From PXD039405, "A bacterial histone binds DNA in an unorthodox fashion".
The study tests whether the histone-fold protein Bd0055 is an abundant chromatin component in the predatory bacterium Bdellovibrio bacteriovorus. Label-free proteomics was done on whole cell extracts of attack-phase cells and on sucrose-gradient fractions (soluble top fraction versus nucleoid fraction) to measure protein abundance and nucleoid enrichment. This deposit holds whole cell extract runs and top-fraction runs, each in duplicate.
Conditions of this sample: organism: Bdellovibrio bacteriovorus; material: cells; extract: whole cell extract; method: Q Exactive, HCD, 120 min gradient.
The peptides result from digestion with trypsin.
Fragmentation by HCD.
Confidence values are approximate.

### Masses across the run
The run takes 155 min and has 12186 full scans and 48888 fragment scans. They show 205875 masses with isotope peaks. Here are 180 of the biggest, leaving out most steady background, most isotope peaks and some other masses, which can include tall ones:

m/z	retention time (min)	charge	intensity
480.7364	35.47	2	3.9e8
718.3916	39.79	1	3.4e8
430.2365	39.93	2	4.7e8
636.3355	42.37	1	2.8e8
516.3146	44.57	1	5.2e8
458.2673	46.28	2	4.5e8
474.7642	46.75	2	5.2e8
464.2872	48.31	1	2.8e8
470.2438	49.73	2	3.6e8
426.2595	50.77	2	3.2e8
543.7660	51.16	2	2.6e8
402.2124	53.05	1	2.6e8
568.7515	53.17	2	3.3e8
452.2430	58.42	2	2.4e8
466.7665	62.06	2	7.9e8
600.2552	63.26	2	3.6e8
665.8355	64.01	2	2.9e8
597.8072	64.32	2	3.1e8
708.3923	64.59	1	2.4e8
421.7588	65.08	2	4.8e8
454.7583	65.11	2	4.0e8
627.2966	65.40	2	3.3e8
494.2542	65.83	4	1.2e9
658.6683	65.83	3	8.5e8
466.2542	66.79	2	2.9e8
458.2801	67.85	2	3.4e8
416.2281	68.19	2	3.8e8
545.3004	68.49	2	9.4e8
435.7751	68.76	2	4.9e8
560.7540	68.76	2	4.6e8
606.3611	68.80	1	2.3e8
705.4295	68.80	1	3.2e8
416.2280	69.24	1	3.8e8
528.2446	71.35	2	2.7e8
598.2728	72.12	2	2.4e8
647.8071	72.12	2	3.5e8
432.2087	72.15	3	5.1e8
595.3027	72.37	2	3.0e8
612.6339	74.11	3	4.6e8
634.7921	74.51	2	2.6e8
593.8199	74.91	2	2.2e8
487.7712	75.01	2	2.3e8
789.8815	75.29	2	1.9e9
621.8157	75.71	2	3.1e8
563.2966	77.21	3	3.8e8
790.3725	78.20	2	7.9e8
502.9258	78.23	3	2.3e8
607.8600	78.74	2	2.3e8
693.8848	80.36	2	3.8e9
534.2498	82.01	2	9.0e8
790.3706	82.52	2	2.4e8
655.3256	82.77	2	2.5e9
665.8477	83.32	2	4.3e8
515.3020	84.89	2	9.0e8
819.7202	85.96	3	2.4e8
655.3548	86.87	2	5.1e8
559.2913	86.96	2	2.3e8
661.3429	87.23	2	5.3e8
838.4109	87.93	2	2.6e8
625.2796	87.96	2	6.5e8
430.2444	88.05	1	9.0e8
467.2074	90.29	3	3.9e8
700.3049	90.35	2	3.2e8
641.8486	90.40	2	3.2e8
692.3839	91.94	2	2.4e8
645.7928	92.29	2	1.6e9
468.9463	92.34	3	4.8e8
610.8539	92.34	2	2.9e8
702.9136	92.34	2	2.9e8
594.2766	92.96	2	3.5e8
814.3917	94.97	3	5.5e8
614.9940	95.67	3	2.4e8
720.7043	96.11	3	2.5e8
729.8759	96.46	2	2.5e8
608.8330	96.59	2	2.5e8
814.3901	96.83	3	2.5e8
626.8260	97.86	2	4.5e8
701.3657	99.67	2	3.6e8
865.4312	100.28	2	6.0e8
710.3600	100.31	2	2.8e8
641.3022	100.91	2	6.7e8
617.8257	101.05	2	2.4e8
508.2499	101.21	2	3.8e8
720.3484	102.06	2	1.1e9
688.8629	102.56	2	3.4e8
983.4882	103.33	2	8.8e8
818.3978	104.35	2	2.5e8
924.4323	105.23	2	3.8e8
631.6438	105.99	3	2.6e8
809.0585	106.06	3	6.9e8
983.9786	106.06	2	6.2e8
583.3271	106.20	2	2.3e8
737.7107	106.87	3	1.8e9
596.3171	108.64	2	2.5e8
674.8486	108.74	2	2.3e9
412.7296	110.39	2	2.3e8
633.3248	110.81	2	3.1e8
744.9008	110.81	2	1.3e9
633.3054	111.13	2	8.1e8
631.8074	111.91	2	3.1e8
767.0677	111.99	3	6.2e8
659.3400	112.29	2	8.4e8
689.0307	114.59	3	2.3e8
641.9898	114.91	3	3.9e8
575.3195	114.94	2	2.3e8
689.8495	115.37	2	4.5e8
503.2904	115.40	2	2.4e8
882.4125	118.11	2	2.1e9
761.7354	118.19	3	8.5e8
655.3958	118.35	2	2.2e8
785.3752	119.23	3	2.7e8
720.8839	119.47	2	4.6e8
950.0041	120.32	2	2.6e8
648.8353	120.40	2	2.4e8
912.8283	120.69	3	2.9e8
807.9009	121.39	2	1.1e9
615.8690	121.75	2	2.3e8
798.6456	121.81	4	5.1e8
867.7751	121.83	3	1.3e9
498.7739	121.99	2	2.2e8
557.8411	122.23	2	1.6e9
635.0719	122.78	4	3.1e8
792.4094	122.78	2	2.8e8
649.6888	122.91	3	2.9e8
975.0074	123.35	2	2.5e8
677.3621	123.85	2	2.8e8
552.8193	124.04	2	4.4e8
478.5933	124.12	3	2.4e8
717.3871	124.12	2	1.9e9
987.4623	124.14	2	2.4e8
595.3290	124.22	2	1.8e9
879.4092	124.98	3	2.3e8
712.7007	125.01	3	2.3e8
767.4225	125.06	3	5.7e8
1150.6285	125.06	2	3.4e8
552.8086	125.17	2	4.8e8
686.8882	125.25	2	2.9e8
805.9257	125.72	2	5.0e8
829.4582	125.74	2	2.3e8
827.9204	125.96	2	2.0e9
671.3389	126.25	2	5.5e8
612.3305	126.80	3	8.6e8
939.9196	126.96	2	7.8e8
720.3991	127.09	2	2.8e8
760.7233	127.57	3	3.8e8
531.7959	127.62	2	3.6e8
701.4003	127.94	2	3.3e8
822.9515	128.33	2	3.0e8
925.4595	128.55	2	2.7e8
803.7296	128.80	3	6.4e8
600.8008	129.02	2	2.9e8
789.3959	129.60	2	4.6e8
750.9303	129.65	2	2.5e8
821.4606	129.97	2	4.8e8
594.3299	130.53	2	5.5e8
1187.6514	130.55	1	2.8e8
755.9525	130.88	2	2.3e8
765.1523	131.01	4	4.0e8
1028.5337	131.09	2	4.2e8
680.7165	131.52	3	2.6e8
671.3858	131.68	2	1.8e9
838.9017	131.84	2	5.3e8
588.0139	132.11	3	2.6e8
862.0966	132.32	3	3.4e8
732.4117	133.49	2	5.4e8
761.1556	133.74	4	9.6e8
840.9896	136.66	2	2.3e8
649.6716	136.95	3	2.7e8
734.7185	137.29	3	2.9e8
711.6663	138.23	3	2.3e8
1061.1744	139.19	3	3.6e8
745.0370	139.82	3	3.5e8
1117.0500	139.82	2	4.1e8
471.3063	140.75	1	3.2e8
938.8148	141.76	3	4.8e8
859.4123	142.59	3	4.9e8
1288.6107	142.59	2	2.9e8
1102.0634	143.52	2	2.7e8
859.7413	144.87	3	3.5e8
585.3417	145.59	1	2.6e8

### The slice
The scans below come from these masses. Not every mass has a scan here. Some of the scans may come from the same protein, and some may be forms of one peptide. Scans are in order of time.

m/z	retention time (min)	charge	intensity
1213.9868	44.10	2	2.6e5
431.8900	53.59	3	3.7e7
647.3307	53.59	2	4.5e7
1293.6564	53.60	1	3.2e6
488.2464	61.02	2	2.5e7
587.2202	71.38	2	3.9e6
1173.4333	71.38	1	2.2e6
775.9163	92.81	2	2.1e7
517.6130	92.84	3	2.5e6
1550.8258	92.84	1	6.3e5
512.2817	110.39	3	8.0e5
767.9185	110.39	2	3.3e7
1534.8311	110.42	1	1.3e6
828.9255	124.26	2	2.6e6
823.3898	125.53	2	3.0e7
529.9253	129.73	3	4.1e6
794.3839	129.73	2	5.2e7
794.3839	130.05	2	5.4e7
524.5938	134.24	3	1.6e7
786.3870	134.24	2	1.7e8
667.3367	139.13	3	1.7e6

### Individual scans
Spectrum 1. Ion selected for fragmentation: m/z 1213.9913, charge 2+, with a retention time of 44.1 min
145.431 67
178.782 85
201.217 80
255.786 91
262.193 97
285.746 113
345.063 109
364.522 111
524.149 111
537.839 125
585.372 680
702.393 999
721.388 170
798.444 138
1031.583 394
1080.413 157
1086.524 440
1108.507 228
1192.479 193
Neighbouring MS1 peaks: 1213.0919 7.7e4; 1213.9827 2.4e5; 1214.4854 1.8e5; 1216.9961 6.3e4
Sequence: no peptide assigned

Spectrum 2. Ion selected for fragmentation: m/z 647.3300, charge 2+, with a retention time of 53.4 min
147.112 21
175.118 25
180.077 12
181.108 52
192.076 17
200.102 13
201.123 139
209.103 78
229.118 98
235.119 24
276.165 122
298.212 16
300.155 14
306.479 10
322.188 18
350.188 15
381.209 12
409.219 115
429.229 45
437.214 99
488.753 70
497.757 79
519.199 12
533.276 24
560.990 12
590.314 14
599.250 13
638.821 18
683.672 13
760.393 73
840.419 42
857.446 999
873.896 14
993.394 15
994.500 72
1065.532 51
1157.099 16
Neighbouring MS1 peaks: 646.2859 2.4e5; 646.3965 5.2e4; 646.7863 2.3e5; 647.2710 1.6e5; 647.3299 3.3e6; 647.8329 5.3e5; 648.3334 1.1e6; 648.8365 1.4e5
Sequence: DIAHPLNQETR (firm)
Fragment ions:
y1: 175.118
int(AH-CO): 181.108
a2: 201.123
int(AH): 209.103
b2: 229.118
int(HP): 235.119
y2: 276.165
b3: 300.155
int(IAH): 322.188
a4: 409.219
y7^2+: 429.229
b4: 437.214
y8-H2O^2+: 488.753
y8^2+: 497.757
precursor-NH3^2+: 638.821
y6: 760.393
y7-NH3: 840.419
y7: 857.446
y8: 994.500
y9: 1065.532

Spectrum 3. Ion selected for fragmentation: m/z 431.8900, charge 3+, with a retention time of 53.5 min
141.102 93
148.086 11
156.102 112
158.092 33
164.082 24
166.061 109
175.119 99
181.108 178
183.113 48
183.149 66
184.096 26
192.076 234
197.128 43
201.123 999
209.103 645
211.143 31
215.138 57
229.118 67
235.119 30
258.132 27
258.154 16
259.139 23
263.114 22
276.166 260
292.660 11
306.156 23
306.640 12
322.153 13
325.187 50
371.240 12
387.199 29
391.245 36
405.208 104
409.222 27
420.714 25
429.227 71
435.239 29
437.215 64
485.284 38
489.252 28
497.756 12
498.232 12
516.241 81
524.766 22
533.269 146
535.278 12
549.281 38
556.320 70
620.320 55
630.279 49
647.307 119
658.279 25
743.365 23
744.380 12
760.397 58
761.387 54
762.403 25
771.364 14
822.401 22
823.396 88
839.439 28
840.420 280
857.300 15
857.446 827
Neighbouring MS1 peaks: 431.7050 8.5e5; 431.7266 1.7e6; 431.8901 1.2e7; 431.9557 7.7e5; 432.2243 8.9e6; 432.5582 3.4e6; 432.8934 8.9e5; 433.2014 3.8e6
The same neutral mass as scan 2, in a different charge state and at about the same time. Shared peaks include that scan's b2, b4, y1, y2, y6, y7, y7^2+ and y8^2+.
Sequence: DIAHPLNQETR (firm)
Fragment ions:
y1-NH3: 158.092
y1: 175.119
int(AH-CO): 181.108
int(PL-CO): 183.149
a2: 201.123
int(AH): 209.103
int(PL): 211.143
b2: 229.118
int(HP): 235.119
y4-H2O^2+: 258.132
y2-H2O: 258.154
y2-NH3: 259.139
y2: 276.166
int(AHP): 306.156
int(PLN): 325.187
y3-H2O: 387.199
y3: 405.208
a4: 409.222
y7-NH3^2+: 420.714
y7^2+: 429.227
b4: 437.215
y8^2+: 497.756
y4-NH3: 516.241
y9-NH3^2+: 524.766
y4: 533.269
y5-NH3: 630.279
y5: 647.307
y6-NH3: 743.365
y6: 760.397
b7: 761.387
y7-H2O: 839.439
y7-NH3: 840.420
y7: 857.446

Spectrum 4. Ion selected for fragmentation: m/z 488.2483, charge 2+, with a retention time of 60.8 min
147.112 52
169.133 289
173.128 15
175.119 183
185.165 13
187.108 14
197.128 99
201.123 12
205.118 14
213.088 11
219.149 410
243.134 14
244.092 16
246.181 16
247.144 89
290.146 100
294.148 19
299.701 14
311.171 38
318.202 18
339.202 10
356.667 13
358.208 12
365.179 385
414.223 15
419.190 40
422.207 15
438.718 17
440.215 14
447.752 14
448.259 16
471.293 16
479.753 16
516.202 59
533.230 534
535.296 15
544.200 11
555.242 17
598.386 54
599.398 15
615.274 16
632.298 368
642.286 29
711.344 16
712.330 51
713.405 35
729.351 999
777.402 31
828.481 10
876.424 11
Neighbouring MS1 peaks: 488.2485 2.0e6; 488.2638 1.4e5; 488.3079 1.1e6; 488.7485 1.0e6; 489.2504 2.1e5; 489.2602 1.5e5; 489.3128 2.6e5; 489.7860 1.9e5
Sequence: VFPVNEDR (firm)
Fragment ions:
int(PV-CO): 169.133
y1: 175.119
int(PV): 197.128
a2: 219.149
int(NE): 244.092
b2: 247.144
y2: 290.146
int(PVN): 311.171
y6-NH3^2+: 356.667
y6^2+: 365.179
y3: 419.190
y7^2+: 438.718
int(PVNE): 440.215
y4-NH3: 516.202
y4: 533.230
int(PVNED): 555.242
y5-NH3: 615.274
y5: 632.298
y6-H2O: 711.344
y6-NH3: 712.330
y6: 729.351
y7: 876.424

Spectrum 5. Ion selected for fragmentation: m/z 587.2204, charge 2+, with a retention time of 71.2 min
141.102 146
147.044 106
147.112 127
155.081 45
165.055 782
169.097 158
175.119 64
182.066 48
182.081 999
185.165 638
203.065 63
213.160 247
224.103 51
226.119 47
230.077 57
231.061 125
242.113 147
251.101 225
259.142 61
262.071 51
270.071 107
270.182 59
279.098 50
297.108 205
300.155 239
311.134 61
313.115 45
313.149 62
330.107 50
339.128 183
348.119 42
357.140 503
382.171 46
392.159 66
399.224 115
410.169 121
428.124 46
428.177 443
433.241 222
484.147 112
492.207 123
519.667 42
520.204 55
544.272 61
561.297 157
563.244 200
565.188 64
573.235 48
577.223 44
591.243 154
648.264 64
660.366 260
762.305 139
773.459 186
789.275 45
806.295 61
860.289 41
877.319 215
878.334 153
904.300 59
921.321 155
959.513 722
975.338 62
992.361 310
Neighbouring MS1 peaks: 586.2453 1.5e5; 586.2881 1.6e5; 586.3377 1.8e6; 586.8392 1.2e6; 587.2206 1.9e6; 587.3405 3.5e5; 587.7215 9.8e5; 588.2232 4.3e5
Sequence: APGSDYGNDDY (firm)
Fragment ions:
a2: 141.102
b2: 169.097
y1: 182.081
int(PGS-H2O): 224.103
b3: 226.119
int(PGS): 242.113
y2-H2O: 279.098
y2: 297.108
b4: 313.149
int(PGSD): 357.140
b5-H2O: 410.169
b5: 428.177
int(PGSDY): 520.204
a6: 563.244
y5-H2O: 565.188
b6-H2O: 573.235
int(PGSDYG): 577.223
b6: 591.243
b7: 648.264
b8: 762.305
b10-NH3: 975.338
b10: 992.361
Probable second peptide in the scan: VLGEIVQSAQK (2+, m/z 586.34): y1 147.112, b2 213.160, b3 270.182, b4 399.224, y4 433.241, y5 561.297, y6 660.366, y9 959.513

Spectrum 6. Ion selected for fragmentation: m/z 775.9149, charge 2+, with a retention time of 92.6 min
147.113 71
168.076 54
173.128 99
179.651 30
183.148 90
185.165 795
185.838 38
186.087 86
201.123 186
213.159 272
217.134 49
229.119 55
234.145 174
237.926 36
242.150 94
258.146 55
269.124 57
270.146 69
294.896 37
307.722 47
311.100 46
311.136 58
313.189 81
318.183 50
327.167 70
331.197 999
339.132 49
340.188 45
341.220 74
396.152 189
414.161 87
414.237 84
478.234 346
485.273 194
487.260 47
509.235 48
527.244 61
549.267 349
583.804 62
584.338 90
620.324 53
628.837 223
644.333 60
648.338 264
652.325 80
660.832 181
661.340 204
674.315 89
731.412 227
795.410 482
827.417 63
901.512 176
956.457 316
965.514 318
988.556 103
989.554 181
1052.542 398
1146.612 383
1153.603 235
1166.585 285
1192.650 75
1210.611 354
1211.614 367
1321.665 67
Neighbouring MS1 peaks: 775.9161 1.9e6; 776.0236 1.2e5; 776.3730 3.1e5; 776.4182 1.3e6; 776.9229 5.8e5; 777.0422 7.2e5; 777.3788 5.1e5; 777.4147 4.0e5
Sequence: VIQGTSGLFVAM[Oxidation]PSK (firm)
Fragment ions:
y1: 147.113
a2: 185.165
int(QG): 186.087
b2: 213.159
y2: 234.145
int(IQ): 242.150
int(SGL): 258.146
y3-H2O: 313.189
int(GLF): 318.183
y3: 331.197
b3: 341.220
y4-CH4SO: 414.237
y4: 478.234
y5-CH4SO: 485.273
y5: 549.267
y6-CH4SO: 584.338
y6: 648.338
y13-H2O^2+: 660.832
y13-H2O^2+ isotope: 661.340
y7-CH4SO: 731.412
y7: 795.410
y9-CH4SO: 901.512
y9: 965.514
y10: 1052.542
y12-CH4SO: 1146.612
y11: 1153.603
y12: 1210.611
y12 isotope: 1211.614

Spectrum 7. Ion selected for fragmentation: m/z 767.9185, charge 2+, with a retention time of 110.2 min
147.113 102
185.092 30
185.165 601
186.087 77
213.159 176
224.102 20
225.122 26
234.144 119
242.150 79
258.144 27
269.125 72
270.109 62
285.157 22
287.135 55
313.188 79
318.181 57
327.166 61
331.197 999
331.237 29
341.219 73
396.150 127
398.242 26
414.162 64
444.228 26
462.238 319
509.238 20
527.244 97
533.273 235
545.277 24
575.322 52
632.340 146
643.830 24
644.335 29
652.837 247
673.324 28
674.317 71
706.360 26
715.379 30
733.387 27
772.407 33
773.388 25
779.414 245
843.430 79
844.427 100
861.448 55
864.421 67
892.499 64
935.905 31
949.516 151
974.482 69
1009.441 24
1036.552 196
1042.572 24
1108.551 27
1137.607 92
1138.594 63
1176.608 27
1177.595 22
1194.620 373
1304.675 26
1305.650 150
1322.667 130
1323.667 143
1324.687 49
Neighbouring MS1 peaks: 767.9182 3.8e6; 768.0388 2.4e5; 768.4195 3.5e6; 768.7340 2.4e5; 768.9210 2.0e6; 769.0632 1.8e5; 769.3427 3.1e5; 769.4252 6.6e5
Against scan 6, this peptide measures about 15.99 Da lighter. The peaks in common include that scan's b2, b3, y1, y2 and y3. Moved by the same mass: scan 6's y4 to 462.238, y5 to 533.273, y6 to 632.340, y7 to 779.414, y9 to 949.516.
Sequence: VIQGTSGLFVAMPSK (firm)
Fragment ions:
y1: 147.113
int(PS): 185.092
a2: 185.165
int(QG): 186.087
b2: 213.159
y2: 234.144
int(IQ): 242.150
int(SGL): 258.144
int(QGT-H2O): 269.125
int(QGT): 287.135
y3-H2O: 313.188
int(GLF): 318.181
y3: 331.197
b3: 341.219
b4: 398.242
y4-H2O: 444.228
y4: 462.238
y5: 533.273
y6: 632.340
y13-H2O^2+: 652.837
y7: 779.414
y8: 892.499
y9: 949.516
y10: 1036.552
y11: 1137.607
y12-H2O: 1176.608
y12-NH3: 1177.595
y12: 1194.620
y13-H2O: 1304.675
y13-NH3: 1305.650
y13: 1322.667
y13 isotope: 1323.667

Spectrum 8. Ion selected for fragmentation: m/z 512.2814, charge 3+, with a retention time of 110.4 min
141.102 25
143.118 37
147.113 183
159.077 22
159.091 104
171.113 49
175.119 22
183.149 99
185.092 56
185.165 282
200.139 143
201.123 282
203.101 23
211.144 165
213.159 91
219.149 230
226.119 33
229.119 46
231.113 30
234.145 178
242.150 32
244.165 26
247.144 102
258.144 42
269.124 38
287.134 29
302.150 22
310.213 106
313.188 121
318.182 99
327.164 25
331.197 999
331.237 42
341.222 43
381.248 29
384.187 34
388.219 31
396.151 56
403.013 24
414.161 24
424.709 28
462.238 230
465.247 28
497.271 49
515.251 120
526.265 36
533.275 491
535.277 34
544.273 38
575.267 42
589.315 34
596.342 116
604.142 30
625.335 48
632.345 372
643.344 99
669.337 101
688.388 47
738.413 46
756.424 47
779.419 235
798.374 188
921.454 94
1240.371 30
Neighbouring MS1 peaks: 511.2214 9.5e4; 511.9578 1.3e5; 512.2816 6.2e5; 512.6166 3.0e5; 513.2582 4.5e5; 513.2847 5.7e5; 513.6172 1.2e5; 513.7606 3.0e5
Same neutral mass as scan 7, at another charge and at about the same time. Recurring here: scan 7's b3, y1, y2, y3, y4, y5, y6 and y7.
Sequence: VIQGTSGLFVAMPSK (firm)
Fragment ions:
int(GL-CO): 143.118
y1: 147.113
int(GT): 159.077
int(GL): 171.113
int(PS): 185.092
a2: 185.165
b2: 213.159
int(FV-CO): 219.149
y2: 234.145
int(IQ): 242.150
int(FV): 247.144
int(SGL): 258.144
int(QGT-H2O): 269.124
int(QGT): 287.134
y3-H2O: 313.188
int(GLF): 318.182
y3: 331.197
b3: 341.222
y4: 462.238
y5: 533.275
b7-H2O: 625.335
y6: 632.345
b7: 643.344
b8-H2O: 738.413
b8: 756.424
y7: 779.419

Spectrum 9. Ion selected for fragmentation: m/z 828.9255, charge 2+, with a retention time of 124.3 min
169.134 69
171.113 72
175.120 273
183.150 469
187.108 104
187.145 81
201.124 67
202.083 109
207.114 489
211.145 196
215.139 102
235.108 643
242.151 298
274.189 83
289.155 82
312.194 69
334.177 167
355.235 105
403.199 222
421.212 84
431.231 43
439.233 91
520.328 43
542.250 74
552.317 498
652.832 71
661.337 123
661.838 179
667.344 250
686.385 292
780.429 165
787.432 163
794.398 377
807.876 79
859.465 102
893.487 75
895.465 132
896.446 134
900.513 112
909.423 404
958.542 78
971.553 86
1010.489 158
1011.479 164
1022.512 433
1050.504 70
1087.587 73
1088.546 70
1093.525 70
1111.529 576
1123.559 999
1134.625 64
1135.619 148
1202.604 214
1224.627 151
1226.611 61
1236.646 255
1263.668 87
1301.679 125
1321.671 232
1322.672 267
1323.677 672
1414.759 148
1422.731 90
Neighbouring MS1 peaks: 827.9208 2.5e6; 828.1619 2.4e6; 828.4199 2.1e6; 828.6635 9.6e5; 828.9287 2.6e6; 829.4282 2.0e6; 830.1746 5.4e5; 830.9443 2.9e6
Sequence: AYVSITLDNC[Carbamidomethyl]FVVR (firm)
Fragment ions:
y1: 175.120
int(VS): 187.108
int(IT-CO): 187.145
int(SI): 201.124
a2: 207.114
int(IT): 215.139
b2: 235.108
y2: 274.189
b3: 334.177
b4-H2O: 403.199
b4: 421.212
y4: 520.328
y6: 794.398
y7: 909.423
y8: 1022.512
y9: 1123.559
y10: 1236.646
y11: 1323.677
y12: 1422.731
Probable second peptide in the scan: IQLVDEVNTVIQER (2+, m/z 828.45): b2 242.151, b3 355.235, y7 859.465, y10 1202.604, y11 1301.679, y12 1414.759

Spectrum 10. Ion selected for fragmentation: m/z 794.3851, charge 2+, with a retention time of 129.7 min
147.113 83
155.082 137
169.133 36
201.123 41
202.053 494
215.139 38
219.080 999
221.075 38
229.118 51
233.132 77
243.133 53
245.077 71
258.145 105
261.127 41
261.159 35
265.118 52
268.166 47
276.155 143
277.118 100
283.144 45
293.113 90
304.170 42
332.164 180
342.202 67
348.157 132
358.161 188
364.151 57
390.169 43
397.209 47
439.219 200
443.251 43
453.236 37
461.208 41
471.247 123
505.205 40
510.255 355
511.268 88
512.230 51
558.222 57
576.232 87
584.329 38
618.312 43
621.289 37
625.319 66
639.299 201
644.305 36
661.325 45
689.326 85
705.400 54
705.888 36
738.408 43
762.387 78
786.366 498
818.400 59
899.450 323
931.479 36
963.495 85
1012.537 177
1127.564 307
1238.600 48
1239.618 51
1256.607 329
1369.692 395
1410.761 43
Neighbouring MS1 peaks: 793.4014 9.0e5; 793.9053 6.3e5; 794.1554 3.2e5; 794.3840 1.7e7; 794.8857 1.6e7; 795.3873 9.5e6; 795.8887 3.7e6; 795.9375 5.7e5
Sequence: AM[Oxidation]IEDLIFEAYEK (firm)
Fragment ions:
y1: 147.113
b2-CH4SO: 155.082
int(DL-CO): 201.123
int(IE-CO): 215.139
b2: 219.080
int(DL): 229.118
int(M[Oxidation]I-CO): 233.132
int(IE): 243.133
int(ED): 245.077
y2-H2O: 258.145
int(M[Oxidation]I): 261.127
int(IF): 261.159
int(YE-CO): 265.118
b3-CH4SO: 268.166
y2: 276.155
int(FE): 277.118
int(YE): 293.113
a3: 304.170
b3: 332.164
int(DLI): 342.202
int(FEA): 348.157
int(IED): 358.161
int(EAY): 364.151
int(M[Oxidation]IE): 390.169
b4-CH4SO: 397.209
y3: 439.219
b4: 461.208
int(IEDL): 471.247
y4: 510.255
b5-H2O: 558.222
b5: 576.232
y5-H2O: 621.289
b6-CH4SO: 625.319
y5: 639.299
b7-CH4SO: 738.408
precursor-CH4SO^2+: 762.387
y6: 786.366
y7: 899.450
y8: 1012.537
y9: 1127.564
y10-H2O: 1238.600
y10: 1256.607
y11: 1369.692

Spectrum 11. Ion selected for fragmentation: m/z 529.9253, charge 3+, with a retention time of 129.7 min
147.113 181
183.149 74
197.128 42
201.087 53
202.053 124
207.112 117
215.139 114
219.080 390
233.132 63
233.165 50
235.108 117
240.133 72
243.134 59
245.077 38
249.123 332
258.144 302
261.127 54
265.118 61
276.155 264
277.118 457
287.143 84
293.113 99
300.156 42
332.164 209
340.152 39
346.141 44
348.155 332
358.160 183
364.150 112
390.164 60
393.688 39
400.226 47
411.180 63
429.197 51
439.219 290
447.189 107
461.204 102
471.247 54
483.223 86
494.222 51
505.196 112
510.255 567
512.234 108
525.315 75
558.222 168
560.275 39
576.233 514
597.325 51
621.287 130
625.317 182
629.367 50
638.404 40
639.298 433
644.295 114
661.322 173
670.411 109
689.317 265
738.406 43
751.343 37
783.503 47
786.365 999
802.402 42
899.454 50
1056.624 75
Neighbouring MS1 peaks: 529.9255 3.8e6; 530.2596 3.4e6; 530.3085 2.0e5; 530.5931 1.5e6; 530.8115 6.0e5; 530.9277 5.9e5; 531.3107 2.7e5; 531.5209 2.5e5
Same neutral mass as scan 10, at another charge and at about the same time. Recurring here: scan 10's b5, y1, y2, y3, y4, y5, y6 and y7.
Sequence: AM[Oxidation]IEDLIFEAYEK (firm)
Fragment ions:
y1: 147.113
int(EA): 201.087
int(AY-CO): 207.112
int(IE-CO): 215.139
b2: 219.080
int(M[Oxidation]I-CO): 233.132
int(AY): 235.108
int(IE): 243.134
int(ED): 245.077
int(FE-CO): 249.123
y2-H2O: 258.144
int(M[Oxidation]I): 261.127
int(YE-CO): 265.118
y2: 276.155
int(FE): 277.118
int(YE): 293.113
b3: 332.164
int(IED-H2O): 340.152
int(EAY-H2O): 346.141
int(FEA): 348.155
int(IED): 358.160
int(EAY): 364.150
y6^2+: 393.688
y3: 439.219
b4: 461.204
int(IEDL): 471.247
int(M[Oxidation]IED): 505.196
y4: 510.255
b5-CH4SO: 512.234
b5-H2O: 558.222
b5: 576.233
y5-H2O: 621.287
b6-CH4SO: 625.317
y5: 639.298
a6: 661.322
b6: 689.317
b7-CH4SO: 738.406
y6: 786.365
b7: 802.402
y7: 899.454

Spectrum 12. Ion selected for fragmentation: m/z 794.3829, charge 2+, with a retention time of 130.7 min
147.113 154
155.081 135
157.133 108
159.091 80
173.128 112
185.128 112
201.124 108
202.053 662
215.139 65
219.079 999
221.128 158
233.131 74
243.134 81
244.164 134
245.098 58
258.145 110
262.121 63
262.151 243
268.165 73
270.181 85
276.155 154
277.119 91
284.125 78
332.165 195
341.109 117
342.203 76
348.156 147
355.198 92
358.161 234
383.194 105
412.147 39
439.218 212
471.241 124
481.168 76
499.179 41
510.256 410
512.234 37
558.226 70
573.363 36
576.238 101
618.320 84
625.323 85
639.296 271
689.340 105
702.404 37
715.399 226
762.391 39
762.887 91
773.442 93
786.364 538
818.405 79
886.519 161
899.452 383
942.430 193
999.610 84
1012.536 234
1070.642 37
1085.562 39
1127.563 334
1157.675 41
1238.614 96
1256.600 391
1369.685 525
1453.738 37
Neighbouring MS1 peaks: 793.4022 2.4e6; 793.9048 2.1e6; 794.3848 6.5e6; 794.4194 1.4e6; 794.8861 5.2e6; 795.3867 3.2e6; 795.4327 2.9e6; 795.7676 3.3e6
Same neutral mass as scan 11, at another charge. Shared peaks include scan 11's b5, y1, y2, y3, y4, y5, y6 and y7.
Sequence: AM[Oxidation]IEDLIFEAYEK (firm)
Fragment ions:
y1: 147.113
b2-CH4SO: 155.081
int(IE-CO): 215.139
b2: 219.079
int(IE): 243.134
y2-H2O: 258.145
b3-CH4SO: 268.165
y2: 276.155
int(FE): 277.119
b3: 332.165
int(DLI): 342.203
int(FEA): 348.156
int(IED): 358.161
y3: 439.218
int(IEDL): 471.241
y4: 510.256
b5-CH4SO: 512.234
b5-H2O: 558.226
b5: 576.238
y5: 639.296
y6: 786.364
y7: 899.452
y8: 1012.536
y9: 1127.563
y10: 1256.600
y11: 1369.685

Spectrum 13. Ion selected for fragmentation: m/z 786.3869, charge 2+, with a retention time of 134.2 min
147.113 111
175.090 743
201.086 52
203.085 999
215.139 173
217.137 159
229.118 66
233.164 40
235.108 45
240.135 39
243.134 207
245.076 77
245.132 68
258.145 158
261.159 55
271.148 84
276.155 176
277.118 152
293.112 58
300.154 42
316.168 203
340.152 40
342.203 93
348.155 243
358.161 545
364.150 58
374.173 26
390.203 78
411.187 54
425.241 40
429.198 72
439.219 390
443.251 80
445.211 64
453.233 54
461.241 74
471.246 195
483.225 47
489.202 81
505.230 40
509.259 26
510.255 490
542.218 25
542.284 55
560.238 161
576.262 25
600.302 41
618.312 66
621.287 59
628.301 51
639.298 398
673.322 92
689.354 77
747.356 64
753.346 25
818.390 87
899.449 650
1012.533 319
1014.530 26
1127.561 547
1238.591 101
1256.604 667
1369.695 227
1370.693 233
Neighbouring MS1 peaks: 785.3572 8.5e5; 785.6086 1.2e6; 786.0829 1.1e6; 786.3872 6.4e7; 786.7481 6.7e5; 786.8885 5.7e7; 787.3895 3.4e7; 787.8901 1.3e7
Against scan 12, this peptide measures about 15.99 Da lighter. Shared peaks include that scan's y3, y4, y5, y7, y8, y9, y10 and y11. Shifted by that mass: scan 12's b2 to 203.085, b3 to 316.168, b5 to 560.238.
Sequence: AMIEDLIFEAYEK (firm)
Fragment ions:
y1: 147.113
a2: 175.090
int(EA): 201.086
b2: 203.085
int(IE-CO): 215.139
int(MI-CO): 217.137
int(DL): 229.118
int(IF-CO): 233.164
int(AY): 235.108
int(IE): 243.134
int(ED): 245.076
int(MI): 245.132
y2-H2O: 258.145
int(IF): 261.159
y2: 276.155
int(FE): 277.118
int(YE): 293.112
b3: 316.168
int(IED-H2O): 340.152
int(DLI): 342.203
int(FEA): 348.155
int(IED): 358.161
int(EAY): 364.150
int(MIE): 374.173
int(IFE): 390.203
y3: 439.219
b4: 445.211
int(IFEA): 461.241
int(IEDL): 471.246
int(MIED): 489.202
y4: 510.255
b5: 560.238
y5-H2O: 621.287
y5: 639.298
b6: 673.322
y7: 899.449
y8: 1012.533
y9: 1127.561
y10-H2O: 1238.591
y10: 1256.604
y11: 1369.695
y11 isotope: 1370.693

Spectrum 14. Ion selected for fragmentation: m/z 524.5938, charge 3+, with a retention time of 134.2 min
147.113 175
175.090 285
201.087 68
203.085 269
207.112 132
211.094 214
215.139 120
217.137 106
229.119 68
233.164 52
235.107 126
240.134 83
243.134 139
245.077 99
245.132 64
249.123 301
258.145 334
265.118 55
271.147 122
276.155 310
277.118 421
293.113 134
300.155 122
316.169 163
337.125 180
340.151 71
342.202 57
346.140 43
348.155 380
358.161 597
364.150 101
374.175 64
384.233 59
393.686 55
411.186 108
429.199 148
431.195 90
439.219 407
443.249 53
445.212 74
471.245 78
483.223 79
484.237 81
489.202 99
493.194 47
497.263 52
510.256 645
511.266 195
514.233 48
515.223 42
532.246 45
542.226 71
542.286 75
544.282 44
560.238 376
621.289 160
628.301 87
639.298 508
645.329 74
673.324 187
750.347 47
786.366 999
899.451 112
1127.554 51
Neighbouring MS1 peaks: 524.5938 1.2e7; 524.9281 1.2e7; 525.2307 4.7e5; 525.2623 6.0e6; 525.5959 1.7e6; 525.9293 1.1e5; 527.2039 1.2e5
Same neutral mass as scan 13, at another charge and at about the same time. Recurring here: that scan's b6, y1, y2, y3, y4, y5, y7 and y9.
Sequence: AMIEDLIFEAYEK (firm)
Fragment ions:
y1: 147.113
a2: 175.090
int(EA): 201.087
b2: 203.085
int(AY-CO): 207.112
int(IE-CO): 215.139
int(MI-CO): 217.137
int(DL): 229.119
int(AY): 235.107
int(IE): 243.134
int(ED): 245.077
int(MI): 245.132
int(FE-CO): 249.123
y2-H2O: 258.145
int(YE-CO): 265.118
y2: 276.155
int(FE): 277.118
int(YE): 293.113
b3: 316.169
int(IED-H2O): 340.151
int(DLI): 342.202
int(EAY-H2O): 346.140
int(FEA): 348.155
int(IED): 358.161
int(EAY): 364.150
int(MIE): 374.175
y6^2+: 393.686
y3: 439.219
b4: 445.212
int(IEDL): 471.245
int(MIED): 489.202
int(EAYE): 493.194
y4: 510.256
a5: 532.246
b5-H2O: 542.226
b5: 560.238
y5-H2O: 621.289
y5: 639.298
a6: 645.329
b6: 673.324
y6: 786.366
y7: 899.451
y9: 1127.554

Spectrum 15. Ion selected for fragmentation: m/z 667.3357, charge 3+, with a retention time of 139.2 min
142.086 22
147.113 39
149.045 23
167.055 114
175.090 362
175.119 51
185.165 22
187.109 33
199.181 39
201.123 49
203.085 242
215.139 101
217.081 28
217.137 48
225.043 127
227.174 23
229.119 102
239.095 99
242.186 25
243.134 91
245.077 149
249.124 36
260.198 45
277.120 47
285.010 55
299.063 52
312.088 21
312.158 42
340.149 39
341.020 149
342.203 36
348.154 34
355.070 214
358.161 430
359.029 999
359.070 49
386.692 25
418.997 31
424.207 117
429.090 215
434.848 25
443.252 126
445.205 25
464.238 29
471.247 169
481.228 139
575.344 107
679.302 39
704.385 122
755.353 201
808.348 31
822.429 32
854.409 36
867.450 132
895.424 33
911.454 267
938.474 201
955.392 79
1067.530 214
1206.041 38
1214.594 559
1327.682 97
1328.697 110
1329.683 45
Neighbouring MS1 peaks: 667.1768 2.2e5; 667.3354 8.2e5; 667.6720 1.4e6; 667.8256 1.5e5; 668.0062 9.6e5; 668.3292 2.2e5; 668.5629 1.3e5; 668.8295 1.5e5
Compared with scan 14, the neutral mass is about 428.23 Da heavier. Recurring here: scan 14's b2 and y1. Moved by the same mass: that scan's y2 to 704.385 (y5 here), y3 to 867.450 (y6 here), y4 to 938.474 (y7 here), y5 to 1067.530 (y8 here), y6 to 1214.594 (y9 here).
Sequence: AMIEDLIFEAYEK[Carboxymethyl]ELK (fair)
Fragment ions:
y1: 147.113
a2: 175.090
b2: 203.085
y2-H2O: 242.186
y2: 260.198
int(IED-H2O): 340.149
int(DLI): 342.203
int(FEA): 348.154
int(IED): 358.161
int(IEDL): 471.247
y4: 575.344
y5: 704.385
y6: 867.450
y7: 938.474
y8: 1067.530
y9: 1214.594
y10: 1327.682

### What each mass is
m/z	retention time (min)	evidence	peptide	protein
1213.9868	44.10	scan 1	unassigned	-
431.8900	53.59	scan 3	DIAHPLNQETR	spoVG
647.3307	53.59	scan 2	DIAHPLNQETR	spoVG
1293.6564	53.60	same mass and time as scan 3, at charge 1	DIAHPLNQETR	spoVG
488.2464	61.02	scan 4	VFPVNEDR	spoVG
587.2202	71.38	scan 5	APGSDYGNDDY	spoVG
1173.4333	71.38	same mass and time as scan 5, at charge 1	APGSDYGNDDY	spoVG
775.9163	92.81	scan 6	VIQGTSGLFVAM[Oxidation]PSK	spoVG
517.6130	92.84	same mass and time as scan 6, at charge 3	VIQGTSGLFVAM[Oxidation]PSK	spoVG
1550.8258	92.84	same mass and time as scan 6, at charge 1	VIQGTSGLFVAM[Oxidation]PSK	spoVG
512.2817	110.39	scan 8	VIQGTSGLFVAMPSK	spoVG
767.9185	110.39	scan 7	VIQGTSGLFVAMPSK	spoVG
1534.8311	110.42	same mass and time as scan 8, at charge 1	VIQGTSGLFVAMPSK	spoVG
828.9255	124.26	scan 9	AYVSITLDNC[Carbamidomethyl]FVVR	spoVG
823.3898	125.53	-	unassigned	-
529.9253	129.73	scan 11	AM[Oxidation]IEDLIFEAYEK	spoVG
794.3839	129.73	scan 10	AM[Oxidation]IEDLIFEAYEK	spoVG
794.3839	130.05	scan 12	AM[Oxidation]IEDLIFEAYEK	spoVG
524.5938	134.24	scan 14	AMIEDLIFEAYEK	spoVG
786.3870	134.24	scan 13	AMIEDLIFEAYEK	spoVG
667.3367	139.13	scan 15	AMIEDLIFEAYEK[Carboxymethyl]ELK (uncertain)	spoVG, if the peptide is right

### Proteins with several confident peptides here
- Scans 2, 3, 4, 5, 6, 7, 8, 9, 10, 11, 12, 13 and 14: 6 peptides of Putative septation protein SpoVG (spoVG, Q6MJH6). These scans cover residues 8-15, 18-31, 35-49, 58-81 and 98-108 of its 108 residues. Scan 15 may belong here too.